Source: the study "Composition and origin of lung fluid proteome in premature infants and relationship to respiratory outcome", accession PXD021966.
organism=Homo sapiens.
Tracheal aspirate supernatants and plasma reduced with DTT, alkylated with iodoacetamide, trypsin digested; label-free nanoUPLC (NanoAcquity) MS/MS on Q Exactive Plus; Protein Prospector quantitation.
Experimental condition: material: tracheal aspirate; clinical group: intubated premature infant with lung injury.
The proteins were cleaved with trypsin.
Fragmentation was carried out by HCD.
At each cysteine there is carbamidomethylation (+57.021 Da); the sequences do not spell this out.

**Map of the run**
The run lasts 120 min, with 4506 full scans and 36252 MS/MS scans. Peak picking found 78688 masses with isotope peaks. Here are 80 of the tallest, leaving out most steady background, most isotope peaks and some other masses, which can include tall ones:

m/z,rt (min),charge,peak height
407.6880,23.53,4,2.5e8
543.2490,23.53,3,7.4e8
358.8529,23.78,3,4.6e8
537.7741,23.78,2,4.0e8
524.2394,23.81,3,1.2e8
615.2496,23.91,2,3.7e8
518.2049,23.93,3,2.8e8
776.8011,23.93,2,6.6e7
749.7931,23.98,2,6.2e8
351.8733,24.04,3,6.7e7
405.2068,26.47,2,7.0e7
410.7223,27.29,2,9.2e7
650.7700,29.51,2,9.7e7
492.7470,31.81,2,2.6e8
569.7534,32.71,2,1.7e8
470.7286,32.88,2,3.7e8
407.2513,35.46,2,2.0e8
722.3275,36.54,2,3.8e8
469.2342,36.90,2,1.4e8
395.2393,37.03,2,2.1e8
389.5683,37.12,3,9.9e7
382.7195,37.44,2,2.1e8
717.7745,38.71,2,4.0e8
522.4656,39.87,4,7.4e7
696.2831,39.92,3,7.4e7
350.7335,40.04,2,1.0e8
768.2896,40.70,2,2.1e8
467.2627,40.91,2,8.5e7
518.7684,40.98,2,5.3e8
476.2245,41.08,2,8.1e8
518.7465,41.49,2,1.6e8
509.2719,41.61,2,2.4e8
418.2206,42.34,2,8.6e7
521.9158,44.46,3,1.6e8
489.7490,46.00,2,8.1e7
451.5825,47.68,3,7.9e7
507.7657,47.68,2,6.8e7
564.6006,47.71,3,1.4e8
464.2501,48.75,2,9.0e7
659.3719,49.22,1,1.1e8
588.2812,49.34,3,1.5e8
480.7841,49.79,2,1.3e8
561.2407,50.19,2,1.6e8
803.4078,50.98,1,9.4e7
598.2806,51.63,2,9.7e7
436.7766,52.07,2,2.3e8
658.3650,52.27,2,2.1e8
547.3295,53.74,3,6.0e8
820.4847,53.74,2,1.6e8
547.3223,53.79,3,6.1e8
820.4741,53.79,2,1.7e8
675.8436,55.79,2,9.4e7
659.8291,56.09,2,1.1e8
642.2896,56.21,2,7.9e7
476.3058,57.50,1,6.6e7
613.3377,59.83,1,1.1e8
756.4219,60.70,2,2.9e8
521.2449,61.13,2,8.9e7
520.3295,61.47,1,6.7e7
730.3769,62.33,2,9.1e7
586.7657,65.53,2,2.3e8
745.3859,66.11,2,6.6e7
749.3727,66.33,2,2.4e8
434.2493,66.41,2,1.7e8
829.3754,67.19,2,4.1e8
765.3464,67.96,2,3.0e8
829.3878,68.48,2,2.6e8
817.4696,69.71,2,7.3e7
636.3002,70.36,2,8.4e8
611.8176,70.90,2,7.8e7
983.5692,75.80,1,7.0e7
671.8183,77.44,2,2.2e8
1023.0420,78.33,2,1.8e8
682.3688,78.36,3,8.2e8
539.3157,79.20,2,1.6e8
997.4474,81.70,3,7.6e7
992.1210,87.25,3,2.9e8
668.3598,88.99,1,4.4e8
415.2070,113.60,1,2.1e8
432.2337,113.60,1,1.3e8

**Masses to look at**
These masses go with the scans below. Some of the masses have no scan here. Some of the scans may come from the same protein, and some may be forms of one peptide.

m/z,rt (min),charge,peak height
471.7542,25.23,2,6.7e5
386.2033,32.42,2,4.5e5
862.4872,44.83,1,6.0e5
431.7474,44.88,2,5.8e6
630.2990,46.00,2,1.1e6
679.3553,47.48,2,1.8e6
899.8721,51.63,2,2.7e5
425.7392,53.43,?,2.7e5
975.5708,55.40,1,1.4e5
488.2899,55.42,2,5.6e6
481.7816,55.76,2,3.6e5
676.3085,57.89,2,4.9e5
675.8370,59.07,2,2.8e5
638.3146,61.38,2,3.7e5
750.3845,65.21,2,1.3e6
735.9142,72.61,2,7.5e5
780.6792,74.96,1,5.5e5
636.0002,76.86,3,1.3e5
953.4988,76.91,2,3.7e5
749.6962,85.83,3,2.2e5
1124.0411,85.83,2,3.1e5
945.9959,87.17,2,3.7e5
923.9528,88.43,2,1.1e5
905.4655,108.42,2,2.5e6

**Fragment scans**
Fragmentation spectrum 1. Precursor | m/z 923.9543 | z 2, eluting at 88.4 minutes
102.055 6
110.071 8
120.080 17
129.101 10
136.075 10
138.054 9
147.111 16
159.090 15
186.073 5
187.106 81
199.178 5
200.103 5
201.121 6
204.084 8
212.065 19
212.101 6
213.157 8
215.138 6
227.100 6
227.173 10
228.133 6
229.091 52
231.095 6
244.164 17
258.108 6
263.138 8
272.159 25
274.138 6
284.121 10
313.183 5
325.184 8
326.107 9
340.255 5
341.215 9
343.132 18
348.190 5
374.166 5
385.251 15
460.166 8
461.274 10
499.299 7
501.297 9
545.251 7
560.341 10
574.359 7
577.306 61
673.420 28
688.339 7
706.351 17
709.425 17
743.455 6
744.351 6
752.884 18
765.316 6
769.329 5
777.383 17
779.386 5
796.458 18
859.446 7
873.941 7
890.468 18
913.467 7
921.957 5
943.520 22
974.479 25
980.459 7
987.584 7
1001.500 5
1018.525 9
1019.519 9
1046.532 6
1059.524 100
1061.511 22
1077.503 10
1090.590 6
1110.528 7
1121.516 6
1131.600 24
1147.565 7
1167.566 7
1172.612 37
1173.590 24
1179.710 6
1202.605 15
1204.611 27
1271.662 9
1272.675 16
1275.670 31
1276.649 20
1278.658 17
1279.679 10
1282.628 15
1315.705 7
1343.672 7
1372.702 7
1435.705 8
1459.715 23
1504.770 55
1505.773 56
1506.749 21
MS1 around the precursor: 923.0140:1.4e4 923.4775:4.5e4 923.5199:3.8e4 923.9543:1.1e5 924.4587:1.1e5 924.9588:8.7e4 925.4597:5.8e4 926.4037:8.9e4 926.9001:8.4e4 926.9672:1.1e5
Call: NNNPEFLQLAEPFWK
Confidence in the match: very strong, 99%
Source protein: Complement component C7 (C7, P10643)
Ions assigned:
y1: 147.111
y4: 577.306
y5: 706.351
y6: 777.383
y7: 890.468
y8: 1018.525
y9: 1131.600
y12: 1504.770
y12(2+): 752.884
b2: 229.091
b3: 343.132
y1-H2O: 129.101
y5-H2O: 688.339
y8-NH3: 1001.500
b2-NH3: 212.065
b3-NH3: 326.107
internal QLA: 313.183
internal PEF: 374.166
immonium E: 102.055
immonium F: 120.080
immonium W: 159.090
y8 13C: 1019.519
y12 13C: 1505.773

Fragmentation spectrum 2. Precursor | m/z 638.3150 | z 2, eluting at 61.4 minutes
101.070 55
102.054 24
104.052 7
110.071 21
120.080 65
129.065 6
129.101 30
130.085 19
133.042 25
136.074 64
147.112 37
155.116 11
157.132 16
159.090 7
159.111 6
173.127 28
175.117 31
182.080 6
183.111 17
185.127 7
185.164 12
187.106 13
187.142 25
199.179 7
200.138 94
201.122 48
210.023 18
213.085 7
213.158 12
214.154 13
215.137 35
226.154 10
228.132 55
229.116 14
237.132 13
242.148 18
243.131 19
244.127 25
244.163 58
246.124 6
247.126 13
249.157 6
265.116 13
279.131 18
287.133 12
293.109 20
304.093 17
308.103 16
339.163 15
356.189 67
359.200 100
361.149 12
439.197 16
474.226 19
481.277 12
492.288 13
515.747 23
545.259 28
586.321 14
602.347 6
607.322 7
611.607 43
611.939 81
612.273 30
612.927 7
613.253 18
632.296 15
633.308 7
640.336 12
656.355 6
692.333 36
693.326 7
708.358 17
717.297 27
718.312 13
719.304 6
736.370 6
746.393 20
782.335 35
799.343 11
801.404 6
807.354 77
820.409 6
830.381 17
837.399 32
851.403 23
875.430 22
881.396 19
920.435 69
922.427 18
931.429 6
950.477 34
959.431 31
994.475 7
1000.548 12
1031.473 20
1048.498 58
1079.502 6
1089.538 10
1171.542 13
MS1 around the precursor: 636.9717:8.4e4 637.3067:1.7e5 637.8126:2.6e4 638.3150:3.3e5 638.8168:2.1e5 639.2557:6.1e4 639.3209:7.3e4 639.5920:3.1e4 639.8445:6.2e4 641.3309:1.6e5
Call: NLQIDFADPSR
Confidence in the match: very strong, 99%
Source protein: Guanine nucleotide-binding protein G(i) subunit alpha-2 (GNAI2, P04899)
Ions assigned:
y1: 175.117
y3: 359.200
y4: 474.226
y5: 545.259
y6: 692.333
y7: 807.354
y8: 920.435
y9: 1048.498
b2: 228.132
b3: 356.189
y9-NH3: 1031.473
y9-H2O(2+): 515.747
b3-NH3: 339.163
a2: 200.138
immonium Q: 101.070
immonium F: 120.080

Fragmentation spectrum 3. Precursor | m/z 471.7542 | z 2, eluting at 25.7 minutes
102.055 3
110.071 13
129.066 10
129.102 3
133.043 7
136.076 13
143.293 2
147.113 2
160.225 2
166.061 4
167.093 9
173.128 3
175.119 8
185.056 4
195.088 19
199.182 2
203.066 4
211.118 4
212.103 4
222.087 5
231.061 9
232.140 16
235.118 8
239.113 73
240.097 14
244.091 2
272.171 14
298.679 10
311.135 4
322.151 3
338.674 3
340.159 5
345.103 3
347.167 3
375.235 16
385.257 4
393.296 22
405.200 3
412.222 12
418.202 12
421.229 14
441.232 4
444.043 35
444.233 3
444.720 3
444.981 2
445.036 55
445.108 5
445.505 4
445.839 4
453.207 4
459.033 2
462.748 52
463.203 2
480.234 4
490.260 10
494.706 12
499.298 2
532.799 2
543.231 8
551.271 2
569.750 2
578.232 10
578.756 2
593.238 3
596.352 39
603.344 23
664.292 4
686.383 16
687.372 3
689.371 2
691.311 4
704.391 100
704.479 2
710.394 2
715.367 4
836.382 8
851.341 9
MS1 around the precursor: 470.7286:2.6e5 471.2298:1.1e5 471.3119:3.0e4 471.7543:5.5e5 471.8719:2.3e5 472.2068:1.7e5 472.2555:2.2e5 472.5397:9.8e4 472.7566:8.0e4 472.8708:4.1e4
Call: THTLDLSR
Confidence in the match: very strong, 99%
Source protein: Galectin-3-binding protein (LGALS3BP, Q08380)
Ions assigned:
y1: 175.119
y3: 375.235
y4: 490.260
y5: 603.344
y6: 704.391
y7(2+): 421.229
b2: 239.113
b3: 340.159
y6-H2O: 686.383
y6-NH3: 687.372
y7-H2O(2+): 412.222
b3-H2O: 322.151
a2: 211.118
precursor-H2O(2+): 462.748
immonium H: 110.071

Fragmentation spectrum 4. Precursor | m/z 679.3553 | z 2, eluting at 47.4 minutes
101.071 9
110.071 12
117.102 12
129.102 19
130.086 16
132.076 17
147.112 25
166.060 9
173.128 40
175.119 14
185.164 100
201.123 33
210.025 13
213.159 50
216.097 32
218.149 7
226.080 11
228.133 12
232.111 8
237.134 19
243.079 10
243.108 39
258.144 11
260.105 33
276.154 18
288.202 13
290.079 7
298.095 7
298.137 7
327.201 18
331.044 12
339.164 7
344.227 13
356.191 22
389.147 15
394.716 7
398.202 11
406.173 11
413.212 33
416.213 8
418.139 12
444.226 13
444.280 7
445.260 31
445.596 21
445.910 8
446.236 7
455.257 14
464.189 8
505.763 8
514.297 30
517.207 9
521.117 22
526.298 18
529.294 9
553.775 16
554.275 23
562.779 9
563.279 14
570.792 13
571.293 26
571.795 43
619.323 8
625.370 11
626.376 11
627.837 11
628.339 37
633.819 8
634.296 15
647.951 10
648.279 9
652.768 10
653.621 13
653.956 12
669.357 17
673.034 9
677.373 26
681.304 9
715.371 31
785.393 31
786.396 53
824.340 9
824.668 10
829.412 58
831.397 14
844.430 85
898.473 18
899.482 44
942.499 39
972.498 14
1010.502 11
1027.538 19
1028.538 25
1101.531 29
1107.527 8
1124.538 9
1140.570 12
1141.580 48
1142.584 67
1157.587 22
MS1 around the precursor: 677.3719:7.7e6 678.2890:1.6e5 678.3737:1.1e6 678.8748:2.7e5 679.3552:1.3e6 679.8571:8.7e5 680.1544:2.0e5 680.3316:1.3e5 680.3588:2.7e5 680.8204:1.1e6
Call: SLSQLNSNPELR
Confidence in the match: very strong, 99%
Source protein: Prominin-1 (PROM1, O43490)
Ions assigned:
y1: 175.119
y2: 288.202
y4: 514.297
y5: 628.339
y6: 715.371
y7: 829.412
y8: 942.499
y10: 1157.587
b2: 201.123
b4: 416.213
b5: 529.294
y10-NH3: 1140.570
b4-H2O: 398.202
a2: 173.128
internal QLN: 356.191
immonium Q: 101.071

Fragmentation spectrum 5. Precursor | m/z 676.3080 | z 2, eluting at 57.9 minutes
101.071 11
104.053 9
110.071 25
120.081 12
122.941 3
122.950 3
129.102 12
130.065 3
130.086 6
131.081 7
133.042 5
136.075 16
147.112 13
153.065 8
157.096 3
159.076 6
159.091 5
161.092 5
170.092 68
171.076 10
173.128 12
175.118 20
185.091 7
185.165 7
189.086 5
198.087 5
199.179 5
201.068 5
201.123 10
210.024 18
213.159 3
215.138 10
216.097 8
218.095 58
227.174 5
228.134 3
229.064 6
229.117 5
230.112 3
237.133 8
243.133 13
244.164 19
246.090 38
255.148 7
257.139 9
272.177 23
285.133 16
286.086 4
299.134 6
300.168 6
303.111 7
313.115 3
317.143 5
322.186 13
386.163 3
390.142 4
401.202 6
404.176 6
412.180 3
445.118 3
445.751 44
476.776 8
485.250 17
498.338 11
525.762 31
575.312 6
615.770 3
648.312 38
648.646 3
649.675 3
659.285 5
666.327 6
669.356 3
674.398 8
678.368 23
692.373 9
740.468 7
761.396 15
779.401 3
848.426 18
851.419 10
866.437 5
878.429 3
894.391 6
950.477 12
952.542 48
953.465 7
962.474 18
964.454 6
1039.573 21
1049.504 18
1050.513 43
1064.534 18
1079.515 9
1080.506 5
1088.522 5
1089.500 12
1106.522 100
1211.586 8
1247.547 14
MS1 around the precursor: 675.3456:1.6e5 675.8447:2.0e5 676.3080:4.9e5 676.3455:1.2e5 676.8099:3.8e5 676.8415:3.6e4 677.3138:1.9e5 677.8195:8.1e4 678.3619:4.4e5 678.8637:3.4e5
Call: NMGSNSIYYFR
Confidence in the match: very strong, 99%
Source protein: Cystatin-M (CST6, Q15828)
Ions assigned:
y1: 175.118
y2: 322.186
y3: 485.250
y4: 648.312
y5: 761.396
y6: 848.426
y7: 962.474
y8: 1049.504
y9: 1106.522
b2: 246.090
b3: 303.111
b4: 390.142
y9-H2O: 1088.522
y9-NH3: 1089.500
b2-NH3: 229.064
b3-NH3: 286.086
a2: 218.095
immonium M: 104.053
immonium F: 120.081
immonium Y: 136.075

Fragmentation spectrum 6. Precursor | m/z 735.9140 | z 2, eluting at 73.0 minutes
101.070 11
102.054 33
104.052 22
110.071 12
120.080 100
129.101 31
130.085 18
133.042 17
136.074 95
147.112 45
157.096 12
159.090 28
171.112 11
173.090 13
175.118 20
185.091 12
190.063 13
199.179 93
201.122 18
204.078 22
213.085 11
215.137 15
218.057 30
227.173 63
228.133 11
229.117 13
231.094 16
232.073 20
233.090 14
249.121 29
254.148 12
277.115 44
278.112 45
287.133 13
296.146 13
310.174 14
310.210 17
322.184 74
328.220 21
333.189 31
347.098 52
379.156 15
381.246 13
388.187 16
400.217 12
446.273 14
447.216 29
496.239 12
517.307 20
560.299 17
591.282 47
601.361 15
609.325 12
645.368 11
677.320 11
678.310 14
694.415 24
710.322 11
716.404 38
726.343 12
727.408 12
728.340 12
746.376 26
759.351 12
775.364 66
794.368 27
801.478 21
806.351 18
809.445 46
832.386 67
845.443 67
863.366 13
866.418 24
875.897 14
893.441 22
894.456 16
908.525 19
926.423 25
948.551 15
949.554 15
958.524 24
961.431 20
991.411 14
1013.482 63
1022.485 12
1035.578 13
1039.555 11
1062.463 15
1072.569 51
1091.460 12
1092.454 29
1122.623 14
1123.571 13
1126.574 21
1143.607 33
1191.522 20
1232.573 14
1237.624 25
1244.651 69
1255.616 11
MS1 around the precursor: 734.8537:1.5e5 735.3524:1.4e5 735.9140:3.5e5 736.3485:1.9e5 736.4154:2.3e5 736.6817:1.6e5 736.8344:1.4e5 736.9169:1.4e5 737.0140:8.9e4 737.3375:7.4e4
Call: ILTANLEAQALWK
Confidence in the match: very strong, 99%
Source protein: Galectin-3-binding protein (LGALS3BP, Q08380)
Ions assigned:
y1: 147.112
y2: 333.189
y3: 446.273
y4: 517.307
y5: 645.368
y6: 716.404
y7: 845.443
y8: 958.524
y9: 1072.569
y10: 1143.607
y11: 1244.651
b2: 227.173
b3: 328.220
y1-H2O: 129.101
y1-NH3: 130.085
y10-NH3: 1126.574
b3-H2O: 310.210
b4-H2O: 381.246
a2: 199.179
internal TAN: 287.133
internal LTAN: 400.217
immonium Q: 101.070
immonium E: 102.054
immonium W: 159.090

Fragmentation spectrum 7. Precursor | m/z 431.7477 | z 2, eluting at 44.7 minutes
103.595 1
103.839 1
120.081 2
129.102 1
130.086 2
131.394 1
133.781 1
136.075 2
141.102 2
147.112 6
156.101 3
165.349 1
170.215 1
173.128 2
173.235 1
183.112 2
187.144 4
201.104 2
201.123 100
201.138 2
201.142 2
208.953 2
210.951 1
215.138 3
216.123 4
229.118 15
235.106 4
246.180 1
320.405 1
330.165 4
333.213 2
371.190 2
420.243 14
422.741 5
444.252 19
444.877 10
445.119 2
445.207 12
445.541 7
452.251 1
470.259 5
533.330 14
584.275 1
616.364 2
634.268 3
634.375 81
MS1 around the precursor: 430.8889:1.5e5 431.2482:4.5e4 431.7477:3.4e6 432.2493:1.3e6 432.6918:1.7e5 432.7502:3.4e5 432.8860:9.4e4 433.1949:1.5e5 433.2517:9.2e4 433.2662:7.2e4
Call: DITLSSVK
Confidence in the match: very strong, 99%
Source protein: Galectin-3-binding protein (LGALS3BP, Q08380)
Ions assigned:
y1: 147.112
y2: 246.180
y3: 333.213
y4: 420.243
y5: 533.330
y6: 634.375
b2: 229.118
b3: 330.165
y1-H2O: 129.102
y1-NH3: 130.086
y6-H2O: 616.364
a2: 201.123
precursor-H2O(2+): 422.741
internal IT-CO: 187.144
internal IT: 215.138

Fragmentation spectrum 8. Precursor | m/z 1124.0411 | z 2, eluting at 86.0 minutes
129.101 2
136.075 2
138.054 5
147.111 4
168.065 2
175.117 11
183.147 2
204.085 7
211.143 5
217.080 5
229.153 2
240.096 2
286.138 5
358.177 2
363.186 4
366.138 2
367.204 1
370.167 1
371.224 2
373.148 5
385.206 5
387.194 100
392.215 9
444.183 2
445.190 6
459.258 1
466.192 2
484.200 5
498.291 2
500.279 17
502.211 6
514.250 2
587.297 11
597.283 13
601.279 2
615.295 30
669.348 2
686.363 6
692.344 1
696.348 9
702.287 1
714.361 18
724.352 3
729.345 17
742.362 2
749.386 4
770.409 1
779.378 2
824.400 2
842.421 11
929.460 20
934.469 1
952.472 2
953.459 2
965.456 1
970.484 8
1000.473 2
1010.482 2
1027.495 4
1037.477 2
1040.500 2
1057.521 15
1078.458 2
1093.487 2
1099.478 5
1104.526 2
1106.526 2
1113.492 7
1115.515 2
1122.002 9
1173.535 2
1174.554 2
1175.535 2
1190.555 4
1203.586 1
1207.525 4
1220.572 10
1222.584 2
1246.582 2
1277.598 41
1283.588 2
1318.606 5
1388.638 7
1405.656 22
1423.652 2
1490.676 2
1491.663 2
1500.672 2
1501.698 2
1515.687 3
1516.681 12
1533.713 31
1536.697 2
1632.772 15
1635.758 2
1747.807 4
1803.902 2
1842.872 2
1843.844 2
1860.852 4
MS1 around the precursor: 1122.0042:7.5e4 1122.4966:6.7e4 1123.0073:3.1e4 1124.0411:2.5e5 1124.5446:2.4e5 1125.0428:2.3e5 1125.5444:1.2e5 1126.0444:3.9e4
Call: TDLDGLVQQGYQSLNDIPDR
Confidence in the match: very strong, 99%
Source protein: Prominin-1 (PROM1, O43490)
Ions assigned:
y1: 175.117
y3: 387.194
y4: 500.279
y6: 729.345
y8: 929.460
y9: 1057.521
y10: 1220.572
y11: 1277.598
y13: 1533.713
b2: 217.080
b4: 445.190
b5: 502.211
b6: 615.295
b7: 714.361
b8: 842.421
b9: 970.484
b10: 1027.495
b11: 1190.555
b12: 1318.606
b13: 1405.656
b15: 1632.772
b16: 1747.807
y3-NH3: 370.167
y9-NH3: 1040.500
y13-H2O: 1515.687
y13-NH3: 1516.681
b5-H2O: 484.200
b6-H2O: 597.283
b7-H2O: 696.348
b8-H2O: 824.400
b9-H2O: 952.472
b9-NH3: 953.459
b10-NH3: 1010.482
b11-NH3: 1173.535
b13-NH3: 1388.638
b14-NH3: 1501.698
b17-H2O: 1842.872
b17-NH3: 1843.844
a6: 587.297
a7: 686.363
precursor-NH3(2+): 1115.515
internal IP-CO: 183.147
internal IP: 211.143
internal LDG: 286.138
internal DGLV: 385.206
immonium Y: 136.075

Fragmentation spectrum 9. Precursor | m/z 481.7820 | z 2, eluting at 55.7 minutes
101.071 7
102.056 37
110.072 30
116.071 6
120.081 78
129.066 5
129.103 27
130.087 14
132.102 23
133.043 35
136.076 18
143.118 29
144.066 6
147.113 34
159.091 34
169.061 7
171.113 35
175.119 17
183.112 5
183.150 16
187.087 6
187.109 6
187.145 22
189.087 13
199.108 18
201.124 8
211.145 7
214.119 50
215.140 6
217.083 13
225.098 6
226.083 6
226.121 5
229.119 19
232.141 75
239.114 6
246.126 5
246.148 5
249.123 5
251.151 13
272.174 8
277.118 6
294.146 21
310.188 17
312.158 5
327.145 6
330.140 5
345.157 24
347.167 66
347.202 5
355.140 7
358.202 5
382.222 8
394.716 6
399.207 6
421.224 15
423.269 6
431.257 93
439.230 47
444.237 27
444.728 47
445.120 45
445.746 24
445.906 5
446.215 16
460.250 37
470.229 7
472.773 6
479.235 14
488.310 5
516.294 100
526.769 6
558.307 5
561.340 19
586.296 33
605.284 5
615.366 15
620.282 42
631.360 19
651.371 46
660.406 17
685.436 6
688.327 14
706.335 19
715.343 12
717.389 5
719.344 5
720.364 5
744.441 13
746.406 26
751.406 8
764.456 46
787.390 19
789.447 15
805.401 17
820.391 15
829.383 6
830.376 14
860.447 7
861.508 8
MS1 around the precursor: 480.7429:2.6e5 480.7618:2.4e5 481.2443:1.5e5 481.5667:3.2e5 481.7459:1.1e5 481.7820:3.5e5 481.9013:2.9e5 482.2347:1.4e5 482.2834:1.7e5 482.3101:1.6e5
Call: TPLYELVK
Confidence in the match: very strong, 99%
Source protein: Complement component C7 (C7, P10643)
Ions assigned:
y1: 147.113
y4: 488.310
y5: 651.371
y6: 764.456
y7: 861.508
y7(2+): 431.257
b2: 199.108
b6: 717.389
y1-H2O: 129.103
y1-NH3: 130.087
a2: 171.113
precursor-H2O(2+): 472.773
immonium E: 102.056
immonium Y: 136.076

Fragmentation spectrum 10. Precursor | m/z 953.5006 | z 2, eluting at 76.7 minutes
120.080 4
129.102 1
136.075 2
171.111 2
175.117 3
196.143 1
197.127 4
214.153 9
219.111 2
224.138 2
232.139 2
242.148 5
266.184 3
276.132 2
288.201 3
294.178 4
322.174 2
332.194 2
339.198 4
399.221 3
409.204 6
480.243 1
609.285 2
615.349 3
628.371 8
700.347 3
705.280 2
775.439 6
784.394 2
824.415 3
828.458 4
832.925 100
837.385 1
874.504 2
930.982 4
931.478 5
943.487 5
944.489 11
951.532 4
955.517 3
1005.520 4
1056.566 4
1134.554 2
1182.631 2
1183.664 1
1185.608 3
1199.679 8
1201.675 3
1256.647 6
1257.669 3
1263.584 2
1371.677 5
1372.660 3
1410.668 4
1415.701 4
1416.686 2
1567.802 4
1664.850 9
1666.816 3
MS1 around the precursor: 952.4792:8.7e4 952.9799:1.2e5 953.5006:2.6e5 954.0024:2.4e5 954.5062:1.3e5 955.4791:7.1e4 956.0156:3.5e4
Call: QLPPVDAELDNVNNVLR
Confidence in the match: very strong, 99%
Source protein: Prominin-1 (PROM1, O43490)
Ions assigned:
y1: 175.117
y2: 288.201
y5: 615.349
y7: 828.458
y8: 943.487
y9: 1056.566
y10: 1185.608
y11: 1256.647
y12: 1371.677
y14: 1567.802
y14(2+): 784.394
y15: 1664.850
y15(2+): 832.925
b2: 242.148
b3: 339.198
y15-NH3(2+): 824.415
b2-H2O: 224.138
b3-NH3: 322.174
a2: 214.153
precursor-H2O(2+): 944.489
internal PV: 197.127
internal PPV: 294.178
internal PPVD: 409.204
internal PPVDA: 480.243
internal PPVDAE: 609.285

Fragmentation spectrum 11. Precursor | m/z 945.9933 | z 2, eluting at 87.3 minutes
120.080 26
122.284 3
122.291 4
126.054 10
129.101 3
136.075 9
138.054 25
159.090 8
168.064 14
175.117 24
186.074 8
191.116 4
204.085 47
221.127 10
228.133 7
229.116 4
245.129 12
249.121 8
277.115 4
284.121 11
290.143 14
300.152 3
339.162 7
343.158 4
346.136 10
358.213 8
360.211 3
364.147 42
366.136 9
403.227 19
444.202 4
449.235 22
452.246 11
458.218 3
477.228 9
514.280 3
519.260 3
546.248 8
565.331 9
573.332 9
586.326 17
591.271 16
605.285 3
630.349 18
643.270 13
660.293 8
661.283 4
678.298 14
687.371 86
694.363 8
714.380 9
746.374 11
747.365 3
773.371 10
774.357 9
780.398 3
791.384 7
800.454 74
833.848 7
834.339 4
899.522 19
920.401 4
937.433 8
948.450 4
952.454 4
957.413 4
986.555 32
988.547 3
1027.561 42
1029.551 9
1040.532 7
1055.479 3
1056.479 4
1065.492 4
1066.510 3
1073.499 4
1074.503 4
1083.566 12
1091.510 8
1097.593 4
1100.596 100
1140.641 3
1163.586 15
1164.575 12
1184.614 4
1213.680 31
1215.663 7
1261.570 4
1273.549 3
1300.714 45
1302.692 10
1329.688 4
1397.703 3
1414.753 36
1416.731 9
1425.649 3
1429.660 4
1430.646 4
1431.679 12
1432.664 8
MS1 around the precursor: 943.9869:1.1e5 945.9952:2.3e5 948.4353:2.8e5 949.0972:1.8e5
Call: FTDLNSINSVLGGGILDR
Confidence in the match: very strong, 99%
Source protein: Prominin-1 (PROM1, O43490)
Ions assigned:
y1: 175.117
y2: 290.143
y3: 403.227
y5: 573.332
y6: 630.349
y7: 687.371
y8: 800.454
y9: 899.522
y10: 986.555
y11: 1100.596
y12: 1213.680
y13: 1300.714
y14: 1414.753
b2: 249.121
b3: 364.147
b4: 477.228
b5: 591.271
b6: 678.298
b7: 791.384
y11-NH3: 1083.566
b3-H2O: 346.136
b6-H2O: 660.293
b6-NH3: 661.283
b7-H2O: 773.371
b7-NH3: 774.357
b10-NH3: 1074.503
a2: 221.127
a4: 449.235
internal LN: 228.133
internal DL: 229.116
internal DLN: 343.158
internal TDLN: 444.202
immonium F: 120.080

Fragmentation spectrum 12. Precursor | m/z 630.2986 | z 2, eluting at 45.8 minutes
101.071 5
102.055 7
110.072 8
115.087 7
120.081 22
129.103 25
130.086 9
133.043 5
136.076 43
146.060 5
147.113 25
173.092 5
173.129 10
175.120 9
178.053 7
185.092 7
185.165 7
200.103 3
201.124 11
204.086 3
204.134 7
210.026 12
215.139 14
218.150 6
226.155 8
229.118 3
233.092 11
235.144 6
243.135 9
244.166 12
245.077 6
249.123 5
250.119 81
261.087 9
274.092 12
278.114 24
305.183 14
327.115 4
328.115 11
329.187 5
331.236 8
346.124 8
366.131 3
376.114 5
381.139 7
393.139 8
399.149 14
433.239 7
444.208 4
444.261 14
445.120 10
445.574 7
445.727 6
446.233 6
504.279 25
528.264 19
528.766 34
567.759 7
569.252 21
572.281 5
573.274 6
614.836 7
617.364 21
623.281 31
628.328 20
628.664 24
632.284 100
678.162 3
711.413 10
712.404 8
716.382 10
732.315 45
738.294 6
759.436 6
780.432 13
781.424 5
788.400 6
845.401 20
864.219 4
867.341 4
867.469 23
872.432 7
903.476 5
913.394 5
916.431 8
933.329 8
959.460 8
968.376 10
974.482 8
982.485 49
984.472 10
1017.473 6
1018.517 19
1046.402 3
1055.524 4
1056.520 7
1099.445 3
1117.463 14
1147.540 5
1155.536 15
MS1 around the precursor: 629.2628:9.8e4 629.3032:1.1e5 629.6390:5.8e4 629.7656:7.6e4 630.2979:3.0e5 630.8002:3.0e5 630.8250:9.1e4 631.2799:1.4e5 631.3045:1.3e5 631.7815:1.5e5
Call: NYDSYLAQTGK
Confidence in the match: very strong, 99%
Source protein: Prominin-1 (PROM1, O43490)
Ions assigned:
y1: 147.113
y2: 204.134
y3: 305.183
y4: 433.239
y5: 504.279
y6: 617.364
y7: 780.432
y8: 867.469
y9: 982.485
y10(2+): 573.274
b2: 278.114
b3: 393.139
y1-H2O: 129.103
y1-NH3: 130.086
b2-NH3: 261.087
b3-NH3: 376.114
a2: 250.119
internal YDS: 366.131
immonium Q: 101.071
immonium Y: 136.076

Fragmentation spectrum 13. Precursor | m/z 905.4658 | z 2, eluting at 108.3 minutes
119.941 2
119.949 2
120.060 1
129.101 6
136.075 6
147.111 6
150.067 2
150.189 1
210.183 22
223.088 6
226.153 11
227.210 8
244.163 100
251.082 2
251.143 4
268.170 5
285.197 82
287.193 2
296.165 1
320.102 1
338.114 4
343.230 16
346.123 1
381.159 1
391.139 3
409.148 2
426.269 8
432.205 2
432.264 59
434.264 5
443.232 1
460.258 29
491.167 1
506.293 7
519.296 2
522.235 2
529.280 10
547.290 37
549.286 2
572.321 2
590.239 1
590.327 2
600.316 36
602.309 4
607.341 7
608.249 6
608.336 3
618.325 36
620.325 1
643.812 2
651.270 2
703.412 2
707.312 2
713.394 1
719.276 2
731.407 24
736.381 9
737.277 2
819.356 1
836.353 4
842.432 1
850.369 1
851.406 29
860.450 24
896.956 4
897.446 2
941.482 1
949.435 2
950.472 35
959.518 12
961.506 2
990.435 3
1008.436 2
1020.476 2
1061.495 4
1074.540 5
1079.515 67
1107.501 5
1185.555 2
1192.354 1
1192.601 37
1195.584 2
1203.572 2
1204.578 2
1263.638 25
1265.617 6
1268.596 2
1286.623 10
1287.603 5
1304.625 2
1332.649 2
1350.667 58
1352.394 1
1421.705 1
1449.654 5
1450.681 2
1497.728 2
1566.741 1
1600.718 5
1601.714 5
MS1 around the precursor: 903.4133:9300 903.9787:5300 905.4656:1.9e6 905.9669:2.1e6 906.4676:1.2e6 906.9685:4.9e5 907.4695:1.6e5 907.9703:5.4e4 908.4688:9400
Call: unknown

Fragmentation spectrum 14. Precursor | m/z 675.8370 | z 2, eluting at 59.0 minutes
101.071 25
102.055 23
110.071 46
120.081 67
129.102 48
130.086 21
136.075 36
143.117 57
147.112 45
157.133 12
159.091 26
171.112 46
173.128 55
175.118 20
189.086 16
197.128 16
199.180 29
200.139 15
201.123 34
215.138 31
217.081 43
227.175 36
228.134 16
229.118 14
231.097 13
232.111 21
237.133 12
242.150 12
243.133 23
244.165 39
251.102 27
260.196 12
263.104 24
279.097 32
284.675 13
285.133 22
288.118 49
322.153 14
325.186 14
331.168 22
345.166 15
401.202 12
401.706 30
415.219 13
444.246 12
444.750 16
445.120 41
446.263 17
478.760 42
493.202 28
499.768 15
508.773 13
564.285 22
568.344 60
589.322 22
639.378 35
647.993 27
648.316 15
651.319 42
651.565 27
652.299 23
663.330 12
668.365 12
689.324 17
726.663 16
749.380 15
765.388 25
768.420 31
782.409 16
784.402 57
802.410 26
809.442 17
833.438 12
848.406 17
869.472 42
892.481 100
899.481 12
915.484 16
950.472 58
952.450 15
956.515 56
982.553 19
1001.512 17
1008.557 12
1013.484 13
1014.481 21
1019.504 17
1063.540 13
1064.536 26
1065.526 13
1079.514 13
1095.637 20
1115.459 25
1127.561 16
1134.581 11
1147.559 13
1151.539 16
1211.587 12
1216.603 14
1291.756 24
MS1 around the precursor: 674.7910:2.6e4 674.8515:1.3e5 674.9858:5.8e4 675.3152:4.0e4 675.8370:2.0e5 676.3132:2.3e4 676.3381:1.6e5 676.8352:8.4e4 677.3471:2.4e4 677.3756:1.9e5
Call: SEALGQIFDSQR
Confidence in the match: moderate, 75%
Source protein: Galectin-3-binding protein (LGALS3BP, Q08380), if the peptide is right
Ions assigned:
y1: 175.118
y5: 652.299
y6: 765.388
y8: 950.472
y9: 1063.540
y10: 1134.581
b2: 217.081
b3: 288.118
b4: 401.202
a2: 189.086
immonium Q: 101.071
immonium E: 102.055
immonium F: 120.081

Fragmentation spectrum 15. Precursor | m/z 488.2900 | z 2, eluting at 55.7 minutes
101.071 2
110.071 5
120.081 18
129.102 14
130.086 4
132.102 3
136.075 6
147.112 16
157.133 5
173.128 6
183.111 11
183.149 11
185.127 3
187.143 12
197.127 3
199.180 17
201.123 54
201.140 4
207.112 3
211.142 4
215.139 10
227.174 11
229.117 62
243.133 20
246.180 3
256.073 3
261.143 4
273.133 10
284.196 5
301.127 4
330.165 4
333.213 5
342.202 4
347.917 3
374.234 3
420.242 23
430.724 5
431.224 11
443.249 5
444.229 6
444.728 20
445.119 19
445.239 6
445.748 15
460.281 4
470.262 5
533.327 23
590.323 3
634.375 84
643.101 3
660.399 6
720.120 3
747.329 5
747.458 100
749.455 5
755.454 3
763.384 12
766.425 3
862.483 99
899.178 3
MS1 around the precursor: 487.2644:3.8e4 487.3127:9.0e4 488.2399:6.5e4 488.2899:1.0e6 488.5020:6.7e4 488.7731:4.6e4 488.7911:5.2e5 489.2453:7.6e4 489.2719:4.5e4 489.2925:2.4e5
Relative to scan 7, this peptide measures about 113.08 Da heavier. Recurring here: scan 7's y1, y2, y3, y4, y5 and y6. Moved by the same mass: that scan's b2 to 342.202 (b3 here), b3 to 443.249 (b4 here).
Call: IDITLSSVK
Confidence in the match: very strong, 99%
Source protein: Galectin-3-binding protein (LGALS3BP, Q08380)
Ions assigned:
y1: 147.112
y2: 246.180
y3: 333.213
y4: 420.242
y5: 533.327
y6: 634.375
y7: 747.458
y7(2+): 374.234
y8: 862.483
b2: 229.117
b3: 342.202
b4: 443.249
y1-H2O: 129.102
y1-NH3: 130.086
a2: 201.123
internal IT-CO: 187.143
internal IT-H2O: 197.127
internal IT: 215.139
internal DIT: 330.165

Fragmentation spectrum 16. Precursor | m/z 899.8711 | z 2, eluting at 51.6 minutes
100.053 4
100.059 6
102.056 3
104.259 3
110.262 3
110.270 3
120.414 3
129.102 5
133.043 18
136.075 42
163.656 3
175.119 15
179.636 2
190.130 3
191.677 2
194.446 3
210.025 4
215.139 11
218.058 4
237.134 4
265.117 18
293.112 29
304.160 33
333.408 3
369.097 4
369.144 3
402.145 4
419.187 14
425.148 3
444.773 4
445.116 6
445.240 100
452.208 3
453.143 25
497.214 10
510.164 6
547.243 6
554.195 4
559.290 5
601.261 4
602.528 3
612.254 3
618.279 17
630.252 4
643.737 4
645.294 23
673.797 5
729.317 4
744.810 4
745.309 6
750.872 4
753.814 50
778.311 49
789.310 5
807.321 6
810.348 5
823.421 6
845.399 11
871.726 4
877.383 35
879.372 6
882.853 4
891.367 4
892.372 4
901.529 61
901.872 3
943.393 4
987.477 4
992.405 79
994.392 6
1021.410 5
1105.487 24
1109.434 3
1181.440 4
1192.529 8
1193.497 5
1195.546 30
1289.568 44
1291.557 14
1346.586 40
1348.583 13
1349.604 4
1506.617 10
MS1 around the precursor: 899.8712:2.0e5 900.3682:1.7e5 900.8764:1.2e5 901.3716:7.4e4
Call: YECGPSLDVCAQDER
Confidence in the match: very strong, 99%
Source protein: Complement component C7 (C7, P10643)
Ions assigned:
y1: 175.119
y2: 304.160
y3: 419.187
y4: 547.243
y5: 618.279
y6: 778.311
y7: 877.383
y8: 992.405
y9: 1105.487
y10: 1192.529
y11: 1289.568
y11(2+): 645.294
y12: 1346.586
y12(2+): 673.797
y13: 1506.617
y13(2+): 753.814
b2: 293.112
b3: 453.143
b4: 510.164
b7: 807.321
b9: 1021.410
b10: 1181.440
y5-NH3: 601.261
y13-H2O(2+): 744.810
y13-NH3(2+): 745.309
b7-H2O: 789.310
a2: 265.117
a3: 425.148
precursor-NH3(2+): 891.367
internal CG: 218.058
internal CGPS: 402.145
immonium E: 102.056
immonium C(cam): 133.043
immonium Y: 136.075

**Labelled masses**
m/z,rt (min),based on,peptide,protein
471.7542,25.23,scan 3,THTLDLSR,LGALS3BP
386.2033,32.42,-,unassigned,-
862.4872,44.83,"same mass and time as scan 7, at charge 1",DITLSSVK,LGALS3BP
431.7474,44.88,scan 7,DITLSSVK,LGALS3BP
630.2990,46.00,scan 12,NYDSYLAQTGK,PROM1
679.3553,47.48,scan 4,SLSQLNSNPELR,PROM1
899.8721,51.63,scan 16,YECGPSLDVCAQDER,C7
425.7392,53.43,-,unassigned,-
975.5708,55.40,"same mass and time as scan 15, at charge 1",IDITLSSVK,LGALS3BP
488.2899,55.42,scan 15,IDITLSSVK,LGALS3BP
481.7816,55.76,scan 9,TPLYELVK,C7
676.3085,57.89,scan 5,NMGSNSIYYFR,CST6
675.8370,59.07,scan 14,SEALGQIFDSQR (uncertain),"LGALS3BP, if the peptide is right"
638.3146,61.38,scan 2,NLQIDFADPSR,GNAI2
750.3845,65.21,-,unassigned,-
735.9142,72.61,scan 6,ILTANLEAQALWK,LGALS3BP
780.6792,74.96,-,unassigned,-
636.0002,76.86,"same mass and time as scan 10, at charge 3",QLPPVDAELDNVNNVLR,PROM1
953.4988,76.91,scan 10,QLPPVDAELDNVNNVLR,PROM1
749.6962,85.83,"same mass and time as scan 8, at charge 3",TDLDGLVQQGYQSLNDIPDR,PROM1
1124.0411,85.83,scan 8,TDLDGLVQQGYQSLNDIPDR,PROM1
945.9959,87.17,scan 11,FTDLNSINSVLGGGILDR,PROM1
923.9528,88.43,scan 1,NNNPEFLQLAEPFWK,C7
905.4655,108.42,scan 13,unassigned,-

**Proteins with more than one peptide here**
- Scans 1, 9 and 16: 3 peptides of Complement component C7 (C7, P10643). These scans cover residues 264-278, 422-429 and 719-733 of its 843 residues.
- Scans 3, 6, 7 and 15: 4 peptides of Galectin-3-binding protein (LGALS3BP, Q08380). These scans cover residues 130-137, 175-187 and 217-225 of its 585 residues. Scan 14 may belong here too.
- Scans 4, 8, 10, 11 and 12: 5 peptides of Prominin-1 (PROM1, O43490). These scans cover residues 227-244, 322-370 and 630-640 of its 865 residues.